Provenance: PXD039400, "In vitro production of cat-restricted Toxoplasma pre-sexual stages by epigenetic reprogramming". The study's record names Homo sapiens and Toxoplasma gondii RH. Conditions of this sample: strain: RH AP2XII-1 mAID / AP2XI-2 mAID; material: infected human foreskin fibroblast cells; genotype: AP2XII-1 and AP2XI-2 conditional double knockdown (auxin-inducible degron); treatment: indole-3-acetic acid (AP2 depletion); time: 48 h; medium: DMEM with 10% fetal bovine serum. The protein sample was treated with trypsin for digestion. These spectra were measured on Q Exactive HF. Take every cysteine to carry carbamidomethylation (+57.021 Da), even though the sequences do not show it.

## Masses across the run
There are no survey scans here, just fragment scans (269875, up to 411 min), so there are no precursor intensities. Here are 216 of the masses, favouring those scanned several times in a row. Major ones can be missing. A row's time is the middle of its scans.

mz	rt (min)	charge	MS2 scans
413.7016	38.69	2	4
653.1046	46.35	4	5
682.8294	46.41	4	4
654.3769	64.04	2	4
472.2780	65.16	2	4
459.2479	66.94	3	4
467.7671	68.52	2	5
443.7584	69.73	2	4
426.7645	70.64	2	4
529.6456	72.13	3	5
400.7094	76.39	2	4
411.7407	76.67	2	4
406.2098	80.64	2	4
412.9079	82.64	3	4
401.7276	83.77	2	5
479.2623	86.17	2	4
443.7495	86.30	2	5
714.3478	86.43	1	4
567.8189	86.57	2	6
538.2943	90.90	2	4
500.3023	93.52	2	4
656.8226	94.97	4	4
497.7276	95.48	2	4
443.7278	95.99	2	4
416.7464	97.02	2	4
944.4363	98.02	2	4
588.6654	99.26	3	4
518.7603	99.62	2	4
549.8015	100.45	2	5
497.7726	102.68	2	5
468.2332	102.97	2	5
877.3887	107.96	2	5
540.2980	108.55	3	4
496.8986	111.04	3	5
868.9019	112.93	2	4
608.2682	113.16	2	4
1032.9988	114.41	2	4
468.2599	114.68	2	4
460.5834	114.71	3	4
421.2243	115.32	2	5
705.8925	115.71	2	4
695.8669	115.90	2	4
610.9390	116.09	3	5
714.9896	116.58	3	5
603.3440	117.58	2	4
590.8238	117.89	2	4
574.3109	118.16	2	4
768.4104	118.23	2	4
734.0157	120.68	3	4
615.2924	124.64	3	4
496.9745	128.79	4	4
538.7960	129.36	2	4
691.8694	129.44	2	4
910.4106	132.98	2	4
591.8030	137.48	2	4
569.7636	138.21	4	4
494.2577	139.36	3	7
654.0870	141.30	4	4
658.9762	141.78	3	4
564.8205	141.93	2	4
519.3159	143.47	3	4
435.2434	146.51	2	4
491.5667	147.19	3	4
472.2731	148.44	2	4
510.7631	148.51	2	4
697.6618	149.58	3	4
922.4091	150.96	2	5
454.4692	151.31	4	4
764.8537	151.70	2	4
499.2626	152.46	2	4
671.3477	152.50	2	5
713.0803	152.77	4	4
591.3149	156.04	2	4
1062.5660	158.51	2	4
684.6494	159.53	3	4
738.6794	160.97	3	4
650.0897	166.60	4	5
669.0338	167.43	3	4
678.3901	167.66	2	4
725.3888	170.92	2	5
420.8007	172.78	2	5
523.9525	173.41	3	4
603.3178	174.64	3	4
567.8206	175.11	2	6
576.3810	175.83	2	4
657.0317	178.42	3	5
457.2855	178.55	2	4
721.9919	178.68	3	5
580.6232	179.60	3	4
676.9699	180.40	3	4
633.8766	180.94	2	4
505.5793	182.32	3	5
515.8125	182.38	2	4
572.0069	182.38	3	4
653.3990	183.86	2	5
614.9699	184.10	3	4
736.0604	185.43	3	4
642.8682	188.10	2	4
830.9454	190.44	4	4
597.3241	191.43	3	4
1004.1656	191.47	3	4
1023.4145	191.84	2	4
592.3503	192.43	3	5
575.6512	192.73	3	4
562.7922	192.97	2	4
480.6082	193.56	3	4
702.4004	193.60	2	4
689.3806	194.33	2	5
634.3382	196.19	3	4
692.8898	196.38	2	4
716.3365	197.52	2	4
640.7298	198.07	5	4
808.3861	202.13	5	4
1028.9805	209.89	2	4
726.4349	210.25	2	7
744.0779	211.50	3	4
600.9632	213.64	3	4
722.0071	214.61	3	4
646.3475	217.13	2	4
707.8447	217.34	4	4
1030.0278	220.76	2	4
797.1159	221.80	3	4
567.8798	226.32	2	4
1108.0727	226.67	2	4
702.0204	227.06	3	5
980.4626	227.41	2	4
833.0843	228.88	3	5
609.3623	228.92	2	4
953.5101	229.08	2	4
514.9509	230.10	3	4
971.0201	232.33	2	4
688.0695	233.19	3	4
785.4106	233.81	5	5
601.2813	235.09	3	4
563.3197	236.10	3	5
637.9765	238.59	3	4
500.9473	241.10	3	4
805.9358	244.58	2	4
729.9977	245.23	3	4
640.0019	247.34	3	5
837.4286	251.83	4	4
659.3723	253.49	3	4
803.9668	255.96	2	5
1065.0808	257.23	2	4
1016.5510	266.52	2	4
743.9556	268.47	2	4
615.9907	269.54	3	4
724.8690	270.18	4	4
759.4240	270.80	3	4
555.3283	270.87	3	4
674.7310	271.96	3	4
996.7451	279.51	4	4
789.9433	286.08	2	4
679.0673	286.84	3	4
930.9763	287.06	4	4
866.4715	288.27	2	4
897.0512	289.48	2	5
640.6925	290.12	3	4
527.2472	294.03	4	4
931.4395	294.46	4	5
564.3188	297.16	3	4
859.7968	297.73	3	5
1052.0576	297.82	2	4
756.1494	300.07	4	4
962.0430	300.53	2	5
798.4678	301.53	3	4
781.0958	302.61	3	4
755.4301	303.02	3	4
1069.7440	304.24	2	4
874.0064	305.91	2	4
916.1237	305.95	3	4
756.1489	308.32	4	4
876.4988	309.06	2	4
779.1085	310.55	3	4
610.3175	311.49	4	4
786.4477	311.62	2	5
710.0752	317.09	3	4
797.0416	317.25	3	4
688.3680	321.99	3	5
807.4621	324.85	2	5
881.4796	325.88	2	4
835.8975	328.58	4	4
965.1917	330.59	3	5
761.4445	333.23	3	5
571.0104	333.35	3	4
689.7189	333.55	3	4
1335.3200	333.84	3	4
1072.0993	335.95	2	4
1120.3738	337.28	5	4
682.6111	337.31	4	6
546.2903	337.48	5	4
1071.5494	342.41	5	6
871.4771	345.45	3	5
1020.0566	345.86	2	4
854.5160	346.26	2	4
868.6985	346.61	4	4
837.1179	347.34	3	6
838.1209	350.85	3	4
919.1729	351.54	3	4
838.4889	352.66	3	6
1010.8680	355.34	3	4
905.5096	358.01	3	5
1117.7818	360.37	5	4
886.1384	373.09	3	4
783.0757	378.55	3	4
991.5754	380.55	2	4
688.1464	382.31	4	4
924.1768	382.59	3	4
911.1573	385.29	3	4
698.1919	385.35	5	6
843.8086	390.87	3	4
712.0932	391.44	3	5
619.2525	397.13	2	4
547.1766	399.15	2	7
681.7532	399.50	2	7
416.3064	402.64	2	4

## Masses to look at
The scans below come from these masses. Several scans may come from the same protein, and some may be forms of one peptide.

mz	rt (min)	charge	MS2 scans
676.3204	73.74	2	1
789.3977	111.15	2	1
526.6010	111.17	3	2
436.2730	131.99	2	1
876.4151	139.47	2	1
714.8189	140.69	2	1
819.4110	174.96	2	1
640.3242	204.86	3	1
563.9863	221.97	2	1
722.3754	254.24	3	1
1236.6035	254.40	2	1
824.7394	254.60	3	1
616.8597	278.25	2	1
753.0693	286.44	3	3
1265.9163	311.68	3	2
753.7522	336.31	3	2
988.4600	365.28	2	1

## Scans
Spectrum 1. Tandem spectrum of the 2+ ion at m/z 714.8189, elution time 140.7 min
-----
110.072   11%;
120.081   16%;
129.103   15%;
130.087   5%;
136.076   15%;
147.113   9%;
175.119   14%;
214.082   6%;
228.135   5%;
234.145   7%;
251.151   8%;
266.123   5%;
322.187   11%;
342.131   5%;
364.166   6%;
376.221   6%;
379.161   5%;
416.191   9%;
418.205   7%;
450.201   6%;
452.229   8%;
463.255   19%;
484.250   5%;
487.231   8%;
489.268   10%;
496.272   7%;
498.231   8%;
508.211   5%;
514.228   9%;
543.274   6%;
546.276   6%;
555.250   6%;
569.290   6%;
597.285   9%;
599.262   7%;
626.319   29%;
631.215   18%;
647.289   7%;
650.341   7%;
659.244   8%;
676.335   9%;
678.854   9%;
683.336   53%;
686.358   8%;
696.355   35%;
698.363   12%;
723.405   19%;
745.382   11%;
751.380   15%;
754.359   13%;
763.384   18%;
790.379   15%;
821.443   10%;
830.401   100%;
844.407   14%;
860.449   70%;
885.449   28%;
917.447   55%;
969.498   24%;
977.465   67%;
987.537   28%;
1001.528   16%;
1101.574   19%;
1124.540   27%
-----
Best match: GCSFFFGYSAASK (99%)
Assigned peaks: y1+ 147.113 | y2+ 234.145 | y4+ 376.221 | y5+ 463.255 | y6+ 626.319 | y7+ 683.336 | y8+ 830.401 | y9+ 977.465 | y10+ 1124.540 | y1-H2O+ 129.103 | y1-NH3+ 130.087 | y11-H2O++ 597.285 | GYSA internal 379.161 | imm F 120.081 | imm Y 136.076

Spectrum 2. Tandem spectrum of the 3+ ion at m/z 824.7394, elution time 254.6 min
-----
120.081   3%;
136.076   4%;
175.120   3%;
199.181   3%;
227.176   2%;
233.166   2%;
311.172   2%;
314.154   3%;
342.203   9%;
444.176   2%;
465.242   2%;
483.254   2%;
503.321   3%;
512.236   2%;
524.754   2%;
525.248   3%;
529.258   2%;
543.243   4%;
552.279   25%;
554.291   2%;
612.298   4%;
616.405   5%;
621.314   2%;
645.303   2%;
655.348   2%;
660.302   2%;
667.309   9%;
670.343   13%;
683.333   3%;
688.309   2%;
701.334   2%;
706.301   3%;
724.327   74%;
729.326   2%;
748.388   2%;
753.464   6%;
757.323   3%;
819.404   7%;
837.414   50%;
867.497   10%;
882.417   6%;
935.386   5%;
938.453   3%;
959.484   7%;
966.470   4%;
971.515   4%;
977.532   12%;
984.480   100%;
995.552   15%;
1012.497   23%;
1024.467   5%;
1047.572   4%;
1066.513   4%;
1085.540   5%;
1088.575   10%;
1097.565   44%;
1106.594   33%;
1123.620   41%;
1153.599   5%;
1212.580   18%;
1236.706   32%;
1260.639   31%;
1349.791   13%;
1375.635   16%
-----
Best match: LLDVGGDPDTTQYLFLGDYVDR (99%)
Assigned peaks: y1+ 175.120 | y4+ 552.279 | y5+ 667.309 | y6+ 724.327 | y7+ 837.414 | y8+ 984.480 | y9+ 1097.565 | y10+ 1260.639 | b2+ 227.176 | b3+ 342.203 | b7+ 670.343 | b9+ 882.417 | b12+ 1212.580 | b13+ 1375.635 | y7-H2O+ 819.404 | y8-H2O+ 966.470 | b11-H2O+ 1066.513 | a2+ 199.181 | PDTTQ internal 543.243 | PDTTQY internal 706.301 | imm F 120.081 | imm Y 136.076
Probable second peptide in the scan: APVNTAELTDLLIQQNHIGSVIK, 3+, precursor 825.46. Ions: b5+ 483.254 | y5+ 503.321 | b6+ 554.291 | y6+ 616.405 | b7+ 683.333 | y7+ 753.464 | b10+ 1012.497 | y10+ 1123.620 | y11+ 1236.706 | y12+ 1349.791

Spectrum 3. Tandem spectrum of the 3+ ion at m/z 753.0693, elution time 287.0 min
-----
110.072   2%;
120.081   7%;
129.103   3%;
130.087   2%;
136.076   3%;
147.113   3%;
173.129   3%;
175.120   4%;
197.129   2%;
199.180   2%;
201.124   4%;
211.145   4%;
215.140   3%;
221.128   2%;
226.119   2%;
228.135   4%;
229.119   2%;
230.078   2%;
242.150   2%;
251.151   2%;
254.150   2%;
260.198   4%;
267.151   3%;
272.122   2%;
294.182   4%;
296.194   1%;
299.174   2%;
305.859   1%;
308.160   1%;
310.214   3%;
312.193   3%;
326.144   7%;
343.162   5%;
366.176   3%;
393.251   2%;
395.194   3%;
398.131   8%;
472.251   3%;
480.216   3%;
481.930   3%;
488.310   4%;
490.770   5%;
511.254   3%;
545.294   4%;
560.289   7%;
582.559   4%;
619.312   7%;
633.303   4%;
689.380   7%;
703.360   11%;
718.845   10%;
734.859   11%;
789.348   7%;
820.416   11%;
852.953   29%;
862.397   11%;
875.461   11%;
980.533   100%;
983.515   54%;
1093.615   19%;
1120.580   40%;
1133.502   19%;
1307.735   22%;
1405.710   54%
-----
Best match: LNDPITVVGDIHGQFYDLLK (90%)
Assigned peaks: y1+ 147.113 | y2+ 260.198 | y4+ 488.310 | y8+ 983.515 | y9+ 1120.580 | y12+ 1405.710 | y12++ 703.360 | y15++ 852.953 | b2+ 228.135 | b3+ 343.162 | y1-H2O+ 129.103 | y1-NH3+ 130.087 | VGD internal 272.122 | PIT-H2O internal 294.182 | PIT internal 312.193 | DIH internal 366.176 | imm H 110.072 | imm F 120.081 | imm Y 136.076

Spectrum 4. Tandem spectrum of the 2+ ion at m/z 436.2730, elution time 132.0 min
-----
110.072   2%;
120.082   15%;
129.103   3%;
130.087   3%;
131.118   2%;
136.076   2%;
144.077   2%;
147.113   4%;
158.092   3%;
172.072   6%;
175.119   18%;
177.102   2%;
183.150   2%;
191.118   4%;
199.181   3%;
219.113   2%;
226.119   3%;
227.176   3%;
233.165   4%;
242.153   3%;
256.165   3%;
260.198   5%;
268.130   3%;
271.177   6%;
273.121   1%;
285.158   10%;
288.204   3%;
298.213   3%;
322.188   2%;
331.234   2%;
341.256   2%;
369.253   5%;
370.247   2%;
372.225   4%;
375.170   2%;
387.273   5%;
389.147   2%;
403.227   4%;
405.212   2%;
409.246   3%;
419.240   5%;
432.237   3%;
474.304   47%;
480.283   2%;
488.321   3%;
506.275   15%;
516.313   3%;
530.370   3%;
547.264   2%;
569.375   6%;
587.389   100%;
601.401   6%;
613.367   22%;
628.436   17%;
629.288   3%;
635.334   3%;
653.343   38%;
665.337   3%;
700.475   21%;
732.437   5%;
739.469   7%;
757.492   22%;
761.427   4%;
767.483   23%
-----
Best match: NGLLSVLR (99%)
Assigned peaks: y1+ 175.119 | y2+ 288.204 | y3+ 387.273 | y4+ 474.304 | y5+ 587.389 | y6+ 700.475 | y7+ 757.492 | b2+ 172.072 | b3+ 285.158 | y1-NH3+ 158.092 | y2-NH3+ 271.177 | y3-NH3+ 370.247 | y5-H2O+ 569.375 | b3-NH3+ 268.130 | a2+ 144.077 | LL-CO internal 199.181 | LL internal 227.176

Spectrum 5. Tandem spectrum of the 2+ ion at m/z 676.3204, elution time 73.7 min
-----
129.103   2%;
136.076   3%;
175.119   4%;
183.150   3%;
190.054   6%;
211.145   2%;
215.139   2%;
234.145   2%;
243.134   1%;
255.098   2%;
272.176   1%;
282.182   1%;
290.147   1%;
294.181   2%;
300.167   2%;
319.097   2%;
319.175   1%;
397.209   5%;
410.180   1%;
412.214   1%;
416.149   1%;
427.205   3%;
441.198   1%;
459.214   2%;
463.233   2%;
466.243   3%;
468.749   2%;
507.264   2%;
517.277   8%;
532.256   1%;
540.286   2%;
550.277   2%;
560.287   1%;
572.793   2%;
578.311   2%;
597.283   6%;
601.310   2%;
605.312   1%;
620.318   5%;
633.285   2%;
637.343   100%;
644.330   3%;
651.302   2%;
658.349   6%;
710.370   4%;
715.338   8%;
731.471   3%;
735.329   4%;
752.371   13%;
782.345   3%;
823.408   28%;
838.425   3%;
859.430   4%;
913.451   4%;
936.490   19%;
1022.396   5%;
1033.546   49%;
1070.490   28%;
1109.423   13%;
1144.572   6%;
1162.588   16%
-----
Best match: [+42.0106]-M[+15.9949]EPLADPLHDR (99%)
Assigned peaks: y1+ 175.119 | y2+ 290.147 | y3+ 427.205 | y4+ 540.286 | y5+ 637.343 | y5++ 319.175 | y6+ 752.371 | y7+ 823.408 | y8+ 936.490 | y8++ 468.749 | y9+ 1033.546 | y9++ 517.277 | y10+ 1162.588 | b1+ 190.054 | b2+ 319.097 | b3+ 416.149 | y3-NH3+ 410.180 | y5-NH3+ 620.318 | y10-H2O+ 1144.572 | y10-H2O++ 572.793 | b2-CH4SO+ 255.098 | b6-CH4SO+ 651.302 | PL-CO internal 183.150 | PL internal 211.145 | PLA internal 282.182 | PLAD internal 397.209 | DPLH internal 463.233

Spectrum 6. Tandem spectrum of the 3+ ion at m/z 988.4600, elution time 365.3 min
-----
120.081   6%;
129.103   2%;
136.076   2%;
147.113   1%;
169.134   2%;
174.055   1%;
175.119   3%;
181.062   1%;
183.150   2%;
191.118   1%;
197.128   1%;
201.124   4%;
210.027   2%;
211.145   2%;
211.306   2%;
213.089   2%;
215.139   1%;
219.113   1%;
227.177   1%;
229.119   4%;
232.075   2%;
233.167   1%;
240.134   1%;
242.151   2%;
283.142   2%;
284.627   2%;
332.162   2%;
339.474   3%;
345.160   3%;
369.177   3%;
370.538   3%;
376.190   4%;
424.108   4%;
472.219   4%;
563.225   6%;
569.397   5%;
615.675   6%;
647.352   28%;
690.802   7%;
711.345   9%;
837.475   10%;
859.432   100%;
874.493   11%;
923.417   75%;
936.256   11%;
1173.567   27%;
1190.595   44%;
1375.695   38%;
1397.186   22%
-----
Best match: unassigned

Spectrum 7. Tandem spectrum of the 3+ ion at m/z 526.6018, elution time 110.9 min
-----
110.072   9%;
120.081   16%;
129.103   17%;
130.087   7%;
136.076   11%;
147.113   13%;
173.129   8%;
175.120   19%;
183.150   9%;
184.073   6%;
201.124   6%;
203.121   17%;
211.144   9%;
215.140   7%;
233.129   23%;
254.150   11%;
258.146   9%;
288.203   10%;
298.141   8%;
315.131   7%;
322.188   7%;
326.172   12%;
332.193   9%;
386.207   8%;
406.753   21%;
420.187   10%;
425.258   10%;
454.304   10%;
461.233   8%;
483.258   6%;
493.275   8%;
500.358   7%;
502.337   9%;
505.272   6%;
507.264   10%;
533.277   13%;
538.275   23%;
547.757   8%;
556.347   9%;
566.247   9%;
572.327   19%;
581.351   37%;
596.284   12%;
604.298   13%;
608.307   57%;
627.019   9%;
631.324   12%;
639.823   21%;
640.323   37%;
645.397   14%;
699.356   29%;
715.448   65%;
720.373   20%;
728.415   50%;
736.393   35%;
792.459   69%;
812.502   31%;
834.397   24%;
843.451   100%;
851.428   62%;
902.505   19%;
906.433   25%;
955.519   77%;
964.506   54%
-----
Best match: EGIANELDKFENAK (99%)
Assigned peaks: y1+ 147.113 | y3+ 332.193 | y4+ 461.233 | y5+ 608.307 | y6+ 736.393 | y7+ 851.428 | y8+ 964.506 | y10++ 604.298 | y11++ 639.823 | y1-H2O+ 129.103 | y1-NH3+ 130.087 | y2-NH3+ 201.124 | y7-NH3+ 834.397 | y9-H2O++ 538.275 | ANE internal 315.131 | imm F 120.081

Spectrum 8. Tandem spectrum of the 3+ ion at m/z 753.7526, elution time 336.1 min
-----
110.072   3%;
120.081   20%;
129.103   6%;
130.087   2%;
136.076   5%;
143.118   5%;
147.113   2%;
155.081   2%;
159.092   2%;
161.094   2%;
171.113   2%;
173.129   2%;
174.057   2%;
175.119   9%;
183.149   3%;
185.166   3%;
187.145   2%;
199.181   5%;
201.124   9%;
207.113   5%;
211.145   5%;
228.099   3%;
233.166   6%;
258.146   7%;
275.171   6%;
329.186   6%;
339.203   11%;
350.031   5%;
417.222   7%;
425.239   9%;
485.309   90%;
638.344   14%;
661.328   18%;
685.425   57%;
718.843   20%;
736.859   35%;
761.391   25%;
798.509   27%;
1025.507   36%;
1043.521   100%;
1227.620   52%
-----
Best match: STGVFLHDVSLASFLSLPLQK (90%)
Assigned peaks: y1+ 147.113 | y2+ 275.171 | y4+ 485.309 | y6+ 685.425 | y7+ 798.509 | b10+ 1043.521 | y1-H2O+ 129.103 | y1-NH3+ 130.087 | y2-NH3+ 258.146 | b3-H2O+ 228.099 | b10-H2O+ 1025.507 | a2+ 161.094 | SL-CO internal 173.129 | LP-CO internal 183.149 | SL internal 201.124 | LP internal 211.145 | PLQ internal 339.203 | imm H 110.072 | imm F 120.081

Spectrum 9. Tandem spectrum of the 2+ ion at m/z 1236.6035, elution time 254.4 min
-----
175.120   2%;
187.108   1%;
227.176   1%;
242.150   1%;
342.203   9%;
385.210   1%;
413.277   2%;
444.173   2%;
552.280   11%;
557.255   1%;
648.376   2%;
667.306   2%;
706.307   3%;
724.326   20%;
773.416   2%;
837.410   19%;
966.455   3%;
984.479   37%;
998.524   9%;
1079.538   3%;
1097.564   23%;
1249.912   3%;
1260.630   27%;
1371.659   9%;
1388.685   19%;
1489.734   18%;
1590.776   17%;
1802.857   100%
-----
The same neutral mass as scan 2, in a different charge state and at about the same time. Shared peaks include that scan's y1+, y4+, y5+, y6+, y7+, y8+, y9+ and y10+.
Best match: LLDVGGDPDTTQYLFLGDYVDR (99%)
Assigned peaks: y1+ 175.120 | y4+ 552.280 | y5+ 667.306 | y6+ 724.326 | y7+ 837.410 | y8+ 984.479 | y9+ 1097.564 | y10+ 1260.630 | y11+ 1388.685 | y12+ 1489.734 | y13+ 1590.776 | y15+ 1802.857 | b2+ 227.176 | b3+ 342.203 | y11-NH3+ 1371.659 | LDVG internal 385.210 | PDTTQY internal 706.307

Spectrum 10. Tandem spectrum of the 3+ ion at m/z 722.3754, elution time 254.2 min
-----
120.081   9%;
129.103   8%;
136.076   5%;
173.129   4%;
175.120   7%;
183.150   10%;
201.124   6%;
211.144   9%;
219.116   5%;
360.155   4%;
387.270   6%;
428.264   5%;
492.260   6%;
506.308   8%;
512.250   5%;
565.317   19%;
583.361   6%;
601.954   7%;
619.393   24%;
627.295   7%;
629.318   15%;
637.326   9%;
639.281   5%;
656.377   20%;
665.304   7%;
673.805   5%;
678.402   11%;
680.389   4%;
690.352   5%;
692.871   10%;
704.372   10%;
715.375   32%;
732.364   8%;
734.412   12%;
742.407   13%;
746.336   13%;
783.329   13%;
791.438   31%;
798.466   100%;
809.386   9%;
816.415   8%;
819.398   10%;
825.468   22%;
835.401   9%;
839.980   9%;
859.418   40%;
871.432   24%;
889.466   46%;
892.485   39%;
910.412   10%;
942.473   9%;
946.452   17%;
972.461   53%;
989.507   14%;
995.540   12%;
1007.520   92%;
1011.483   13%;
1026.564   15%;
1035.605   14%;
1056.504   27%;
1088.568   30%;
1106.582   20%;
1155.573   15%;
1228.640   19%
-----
Best match: ISPEKFEDIVDTGDIALFR (99%)
Assigned peaks: y1+ 175.120 | y4+ 506.308 | y5+ 619.393 | y6+ 734.412 | y7+ 791.438 | y8+ 892.485 | y9+ 1007.520 | y10+ 1106.582 | y13++ 732.364 | b2+ 201.124 | b8+ 946.452 | b11++ 637.326 | y9-H2O+ 989.507 | y10-H2O+ 1088.568 | a2+ 173.129 | PEKFED internal 746.336 | imm F 120.081

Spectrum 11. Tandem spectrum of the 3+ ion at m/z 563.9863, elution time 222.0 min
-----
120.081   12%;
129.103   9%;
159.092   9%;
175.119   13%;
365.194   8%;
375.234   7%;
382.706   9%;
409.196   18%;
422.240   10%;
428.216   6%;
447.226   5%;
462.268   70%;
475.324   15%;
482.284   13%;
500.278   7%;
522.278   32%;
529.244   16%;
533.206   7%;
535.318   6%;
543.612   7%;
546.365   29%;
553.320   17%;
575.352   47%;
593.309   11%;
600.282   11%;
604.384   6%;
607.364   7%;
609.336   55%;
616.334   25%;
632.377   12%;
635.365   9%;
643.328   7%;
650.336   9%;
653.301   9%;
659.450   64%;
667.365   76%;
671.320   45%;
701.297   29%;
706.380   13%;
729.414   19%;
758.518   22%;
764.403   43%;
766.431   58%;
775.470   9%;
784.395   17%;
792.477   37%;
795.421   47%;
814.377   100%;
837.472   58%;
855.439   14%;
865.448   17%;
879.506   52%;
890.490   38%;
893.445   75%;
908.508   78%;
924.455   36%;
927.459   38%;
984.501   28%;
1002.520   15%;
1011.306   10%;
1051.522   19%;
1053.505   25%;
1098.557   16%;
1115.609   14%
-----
Best match: KGETSLLADSLLSLSR (99%)
Assigned peaks: y1+ 175.119 | y3+ 375.234 | y4+ 462.268 | y5+ 575.352 | y7+ 775.470 | y8+ 890.490 | b6+ 616.334 | b7+ 729.414 | b10+ 1002.520 | b11+ 1115.609 | b10-H2O+ 984.501 | b11-NH3+ 1098.557 | b14-NH3++ 706.380
Probable second peptide in the scan: CPSIAAAIAAVNALHGR, 3+, precursor 564.64. Ions: y4+ 482.284 | b5+ 529.244 | y5+ 553.320 | b6+ 600.282 | y6+ 667.365 | b7+ 671.320 | y7+ 766.431 | y8+ 837.472 | b9+ 855.439 | y9+ 908.508

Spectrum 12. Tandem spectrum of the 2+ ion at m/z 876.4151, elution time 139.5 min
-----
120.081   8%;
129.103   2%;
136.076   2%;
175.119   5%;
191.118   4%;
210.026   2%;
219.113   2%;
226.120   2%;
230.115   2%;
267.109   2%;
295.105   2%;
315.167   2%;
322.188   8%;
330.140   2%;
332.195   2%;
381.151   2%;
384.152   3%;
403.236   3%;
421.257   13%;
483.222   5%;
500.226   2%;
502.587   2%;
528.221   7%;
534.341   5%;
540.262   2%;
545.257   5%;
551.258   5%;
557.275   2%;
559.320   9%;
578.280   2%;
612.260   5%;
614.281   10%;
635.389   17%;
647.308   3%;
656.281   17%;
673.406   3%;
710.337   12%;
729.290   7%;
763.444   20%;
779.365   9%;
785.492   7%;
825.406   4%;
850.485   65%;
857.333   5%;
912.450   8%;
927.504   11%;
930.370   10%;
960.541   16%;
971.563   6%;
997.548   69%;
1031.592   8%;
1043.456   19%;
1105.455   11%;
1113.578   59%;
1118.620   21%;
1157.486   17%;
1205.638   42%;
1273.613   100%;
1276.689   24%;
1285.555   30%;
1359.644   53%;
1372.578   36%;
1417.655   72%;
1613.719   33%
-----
Best match: unknown

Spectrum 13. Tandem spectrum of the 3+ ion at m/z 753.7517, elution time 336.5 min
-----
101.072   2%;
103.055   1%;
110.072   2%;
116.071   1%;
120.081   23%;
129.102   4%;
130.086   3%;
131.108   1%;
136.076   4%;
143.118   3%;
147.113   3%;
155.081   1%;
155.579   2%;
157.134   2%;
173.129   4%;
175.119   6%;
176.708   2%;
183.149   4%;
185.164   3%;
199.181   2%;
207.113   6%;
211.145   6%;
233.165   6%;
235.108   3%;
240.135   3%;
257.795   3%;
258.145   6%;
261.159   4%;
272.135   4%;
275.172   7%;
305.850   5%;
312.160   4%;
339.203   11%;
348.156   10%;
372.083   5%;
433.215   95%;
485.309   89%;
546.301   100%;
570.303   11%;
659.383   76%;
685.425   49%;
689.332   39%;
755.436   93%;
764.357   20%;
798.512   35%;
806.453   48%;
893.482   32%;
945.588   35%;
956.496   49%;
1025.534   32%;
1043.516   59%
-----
The same precursor as scan 8 and at about the same time. Recurring here: scan 8's b10+, y1+, y2+, y4+, y6+ and y7+.
Best match: STGVFLHDVSLASFLSLPLQK (90%)
Assigned peaks: y1+ 147.113 | y2+ 275.172 | y4+ 485.309 | y6+ 685.425 | y7+ 798.512 | y8+ 945.588 | b9+ 956.496 | b10+ 1043.516 | y1-H2O+ 129.102 | y1-NH3+ 130.086 | y2-NH3+ 258.145 | PLQ internal 339.203 | imm Q 101.072 | imm H 110.072 | imm F 120.081

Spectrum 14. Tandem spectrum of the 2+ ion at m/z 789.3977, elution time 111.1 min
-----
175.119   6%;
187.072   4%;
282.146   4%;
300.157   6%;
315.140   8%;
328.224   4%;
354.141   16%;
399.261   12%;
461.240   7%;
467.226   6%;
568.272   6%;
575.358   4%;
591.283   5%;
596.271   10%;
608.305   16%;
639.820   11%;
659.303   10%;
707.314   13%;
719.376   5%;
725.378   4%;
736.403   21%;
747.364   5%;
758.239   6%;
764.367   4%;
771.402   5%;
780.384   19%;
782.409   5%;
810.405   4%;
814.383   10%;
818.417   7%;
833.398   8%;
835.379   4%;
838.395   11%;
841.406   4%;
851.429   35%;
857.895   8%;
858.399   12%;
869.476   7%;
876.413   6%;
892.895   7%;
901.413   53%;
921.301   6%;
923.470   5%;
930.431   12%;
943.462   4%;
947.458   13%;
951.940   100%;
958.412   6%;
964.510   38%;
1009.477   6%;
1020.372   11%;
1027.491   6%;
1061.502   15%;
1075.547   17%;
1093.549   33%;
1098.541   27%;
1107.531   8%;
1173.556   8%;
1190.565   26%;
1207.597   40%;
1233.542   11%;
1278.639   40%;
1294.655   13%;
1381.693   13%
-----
The same neutral mass as scan 7, at another charge and at about the same time. Shared peaks include that scan's y4+, y5+, y6+, y7+, y8+ and y11++.
Best match: EGIANELDKFENAK (99%)
Assigned peaks: y4+ 461.240 | y5+ 608.305 | y6+ 736.403 | y7+ 851.429 | y8+ 964.510 | y9+ 1093.549 | y10+ 1207.597 | y11+ 1278.639 | y11++ 639.820 | b2+ 187.072 | b3+ 300.157 | y5-NH3+ 591.283 | y6-NH3+ 719.376 | y9-H2O+ 1075.547 | y10-NH3+ 1190.565 | b3-H2O+ 282.146 | b5-H2O+ 467.226 | b6-H2O+ 596.271 | prec-H2O++ 780.384

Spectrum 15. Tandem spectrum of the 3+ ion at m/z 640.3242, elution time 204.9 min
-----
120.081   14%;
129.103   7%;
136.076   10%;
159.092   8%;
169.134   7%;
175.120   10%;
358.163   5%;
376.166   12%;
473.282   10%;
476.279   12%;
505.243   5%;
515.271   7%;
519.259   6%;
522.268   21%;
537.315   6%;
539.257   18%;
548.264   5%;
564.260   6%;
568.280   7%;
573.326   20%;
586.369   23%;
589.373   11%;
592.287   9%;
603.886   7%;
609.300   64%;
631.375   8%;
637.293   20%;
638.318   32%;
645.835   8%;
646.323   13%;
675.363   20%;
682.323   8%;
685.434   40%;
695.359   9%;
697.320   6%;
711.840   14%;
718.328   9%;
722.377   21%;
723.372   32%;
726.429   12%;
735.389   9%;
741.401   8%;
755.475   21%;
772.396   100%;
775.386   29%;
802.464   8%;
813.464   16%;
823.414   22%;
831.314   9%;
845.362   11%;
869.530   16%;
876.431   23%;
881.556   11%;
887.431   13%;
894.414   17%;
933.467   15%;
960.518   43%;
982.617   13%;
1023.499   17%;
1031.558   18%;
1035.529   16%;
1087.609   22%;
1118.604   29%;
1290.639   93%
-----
Best match: MPFPGVGDSAFSHLSTLR (99%)
Assigned peaks: y1+ 175.120 | y4+ 476.279 | y5+ 589.373 | y6+ 726.429 | y7+ 813.464 | y8+ 960.518 | y9+ 1031.558 | y10+ 1118.604 | y12+ 1290.639 | y12++ 645.835 | y13++ 695.359 | y15++ 772.396 | y15+++ 515.271 | b3+ 376.166 | b3-H2O+ 358.163 | imm F 120.081

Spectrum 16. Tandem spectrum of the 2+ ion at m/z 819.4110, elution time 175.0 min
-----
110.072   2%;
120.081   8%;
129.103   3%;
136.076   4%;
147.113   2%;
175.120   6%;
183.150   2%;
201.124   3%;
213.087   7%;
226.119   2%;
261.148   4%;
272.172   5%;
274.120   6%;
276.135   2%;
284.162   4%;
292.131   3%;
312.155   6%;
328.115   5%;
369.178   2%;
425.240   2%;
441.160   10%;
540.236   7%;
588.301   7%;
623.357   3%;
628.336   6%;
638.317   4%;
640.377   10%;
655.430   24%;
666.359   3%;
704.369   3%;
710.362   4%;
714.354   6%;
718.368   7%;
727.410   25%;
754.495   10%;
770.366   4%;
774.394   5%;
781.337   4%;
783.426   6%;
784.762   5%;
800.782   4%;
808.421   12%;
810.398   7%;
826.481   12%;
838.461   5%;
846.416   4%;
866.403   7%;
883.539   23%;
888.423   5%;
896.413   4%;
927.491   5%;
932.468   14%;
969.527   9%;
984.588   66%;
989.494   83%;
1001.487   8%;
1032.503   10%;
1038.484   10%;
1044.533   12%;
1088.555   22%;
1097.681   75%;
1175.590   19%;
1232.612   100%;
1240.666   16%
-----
Best match: GSFLGSVGDVETEALR with an M+1 precursor (99%)
Assigned peaks: y1+ 175.120 | y6+ 718.368 | y8+ 932.468 | y9+ 989.494 | y10+ 1088.555 | y11+ 1175.590 | y11++ 588.301 | y12+ 1232.612 | b3+ 292.131 | b3-H2O+ 274.120 | prec-NH3++ 810.398 | imm F 120.081

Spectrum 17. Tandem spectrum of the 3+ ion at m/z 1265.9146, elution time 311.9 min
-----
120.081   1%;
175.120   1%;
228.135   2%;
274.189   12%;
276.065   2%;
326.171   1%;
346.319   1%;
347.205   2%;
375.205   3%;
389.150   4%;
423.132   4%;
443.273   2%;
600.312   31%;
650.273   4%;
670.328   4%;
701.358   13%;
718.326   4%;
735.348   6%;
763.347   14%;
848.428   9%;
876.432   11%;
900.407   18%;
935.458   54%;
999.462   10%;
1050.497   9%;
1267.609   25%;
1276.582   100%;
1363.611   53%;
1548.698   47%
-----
Best match: GGLFCDLLWADPLDESKDDVGQSPEDSFTPNDVR with an M+1 precursor (90%)
Assigned peaks: y1+ 175.120 | y2+ 274.189 | y5+ 600.312 | y6+ 701.358 | y7+ 848.428 | y8+ 935.458 | y9+ 1050.497 | y11+ 1276.582 | y12+ 1363.611 | y14+ 1548.698 | b3+ 228.135 | b4+ 375.205 | b6+ 650.273 | b7+ 763.347 | b8+ 876.432 | a7+ 735.348 | CD internal 276.065 | DPL internal 326.171 | CDL internal 389.150 | FCD internal 423.132 | imm F 120.081

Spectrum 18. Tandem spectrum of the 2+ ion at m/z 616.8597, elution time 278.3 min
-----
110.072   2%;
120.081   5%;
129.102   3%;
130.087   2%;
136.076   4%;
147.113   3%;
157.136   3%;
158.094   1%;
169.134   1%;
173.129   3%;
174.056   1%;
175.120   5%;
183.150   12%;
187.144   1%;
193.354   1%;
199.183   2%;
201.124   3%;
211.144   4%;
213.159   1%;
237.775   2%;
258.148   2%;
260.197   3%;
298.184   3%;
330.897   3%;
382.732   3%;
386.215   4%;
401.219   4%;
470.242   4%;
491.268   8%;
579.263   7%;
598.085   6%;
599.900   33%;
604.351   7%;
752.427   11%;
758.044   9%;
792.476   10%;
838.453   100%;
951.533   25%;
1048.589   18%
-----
Best match: LAPLSFLCALK (99%)
Assigned peaks: y1+ 147.113 | y2+ 260.197 | y4+ 491.268 | y5+ 604.351 | y7+ 838.453 | y8+ 951.533 | y9+ 1048.589 | y1-H2O+ 129.102 | y1-NH3+ 130.087 | a2+ 157.136 | LS-CO internal 173.129 | PL-CO internal 183.150 | LS internal 201.124 | PL internal 211.144 | imm F 120.081

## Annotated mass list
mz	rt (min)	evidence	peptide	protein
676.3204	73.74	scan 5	[+42.0106]-M[+15.9949]EPLADPLHDR	Serine/threonine-protein phosphatase (A0A0F7VBP3)
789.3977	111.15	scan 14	EGIANELDKFENAK	Serine/threonine-protein phosphatase (A0A0F7VBP3)
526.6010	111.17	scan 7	EGIANELDKFENAK	Serine/threonine-protein phosphatase (A0A0F7VBP3)
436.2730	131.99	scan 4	NGLLSVLR	Serine/threonine-protein phosphatase (A0A0F7VBP3)
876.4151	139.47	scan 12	not assigned	-
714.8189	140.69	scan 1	GCSFFFGYSAASK	Serine/threonine-protein phosphatase (A0A0F7VBP3)
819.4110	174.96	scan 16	GSFLGSVGDVETEALR with an M+1 precursor	PH domain protein (V4YLW8)
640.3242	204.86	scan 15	MPFPGVGDSAFSHLSTLR	Transmembrane protein (V4YY43)
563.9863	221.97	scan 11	KGETSLLADSLLSLSR	PH domain protein (V4YLW8)
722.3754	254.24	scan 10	ISPEKFEDIVDTGDIALFR	PH domain protein (V4YLW8)
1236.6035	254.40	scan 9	LLDVGGDPDTTQYLFLGDYVDR	Serine/threonine-protein phosphatase (A0A0F7VBP3)
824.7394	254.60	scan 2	LLDVGGDPDTTQYLFLGDYVDR	Serine/threonine-protein phosphatase (A0A0F7VBP3)
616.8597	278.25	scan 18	LAPLSFLCALK	Transmembrane protein (V4YY43)
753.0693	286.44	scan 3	LNDPITVVGDIHGQFYDLLK	Serine/threonine-protein phosphatase (A0A0F7VBP3)
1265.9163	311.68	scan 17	GGLFCDLLWADPLDESKDDVGQSPEDSFTPNDVR with an M+1 precursor	Serine/threonine-protein phosphatase (A0A0F7VBP3)
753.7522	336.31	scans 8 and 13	STGVFLHDVSLASFLSLPLQK	Transmembrane protein (V4YY43)
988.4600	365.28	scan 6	not assigned	-

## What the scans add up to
- Scans 1, 2, 3, 4, 5, 7, 9, 14 and 17: 7 peptides of Serine/threonine-protein phosphatase (BN1205_095420, A0A0F7VBP3, Toxoplasma gondii). These scans cover residues 1-11, 80-121, 223-269, 274-281 and 473-486 of its 503 residues.
- Scans 8, 13, 15 and 18: 3 peptides of Transmembrane protein (TGVEG_202170, V4YY43, Toxoplasma gondii). These scans cover residues 246-266 and 436-464 of its 862 residues.
- Scans 10, 11 and 16: 3 peptides of PH domain protein (BN1205_013320, V4YLW8, Toxoplasma gondii). These scans cover residues 163-178, 610-628 and 842-857 of its 880 residues.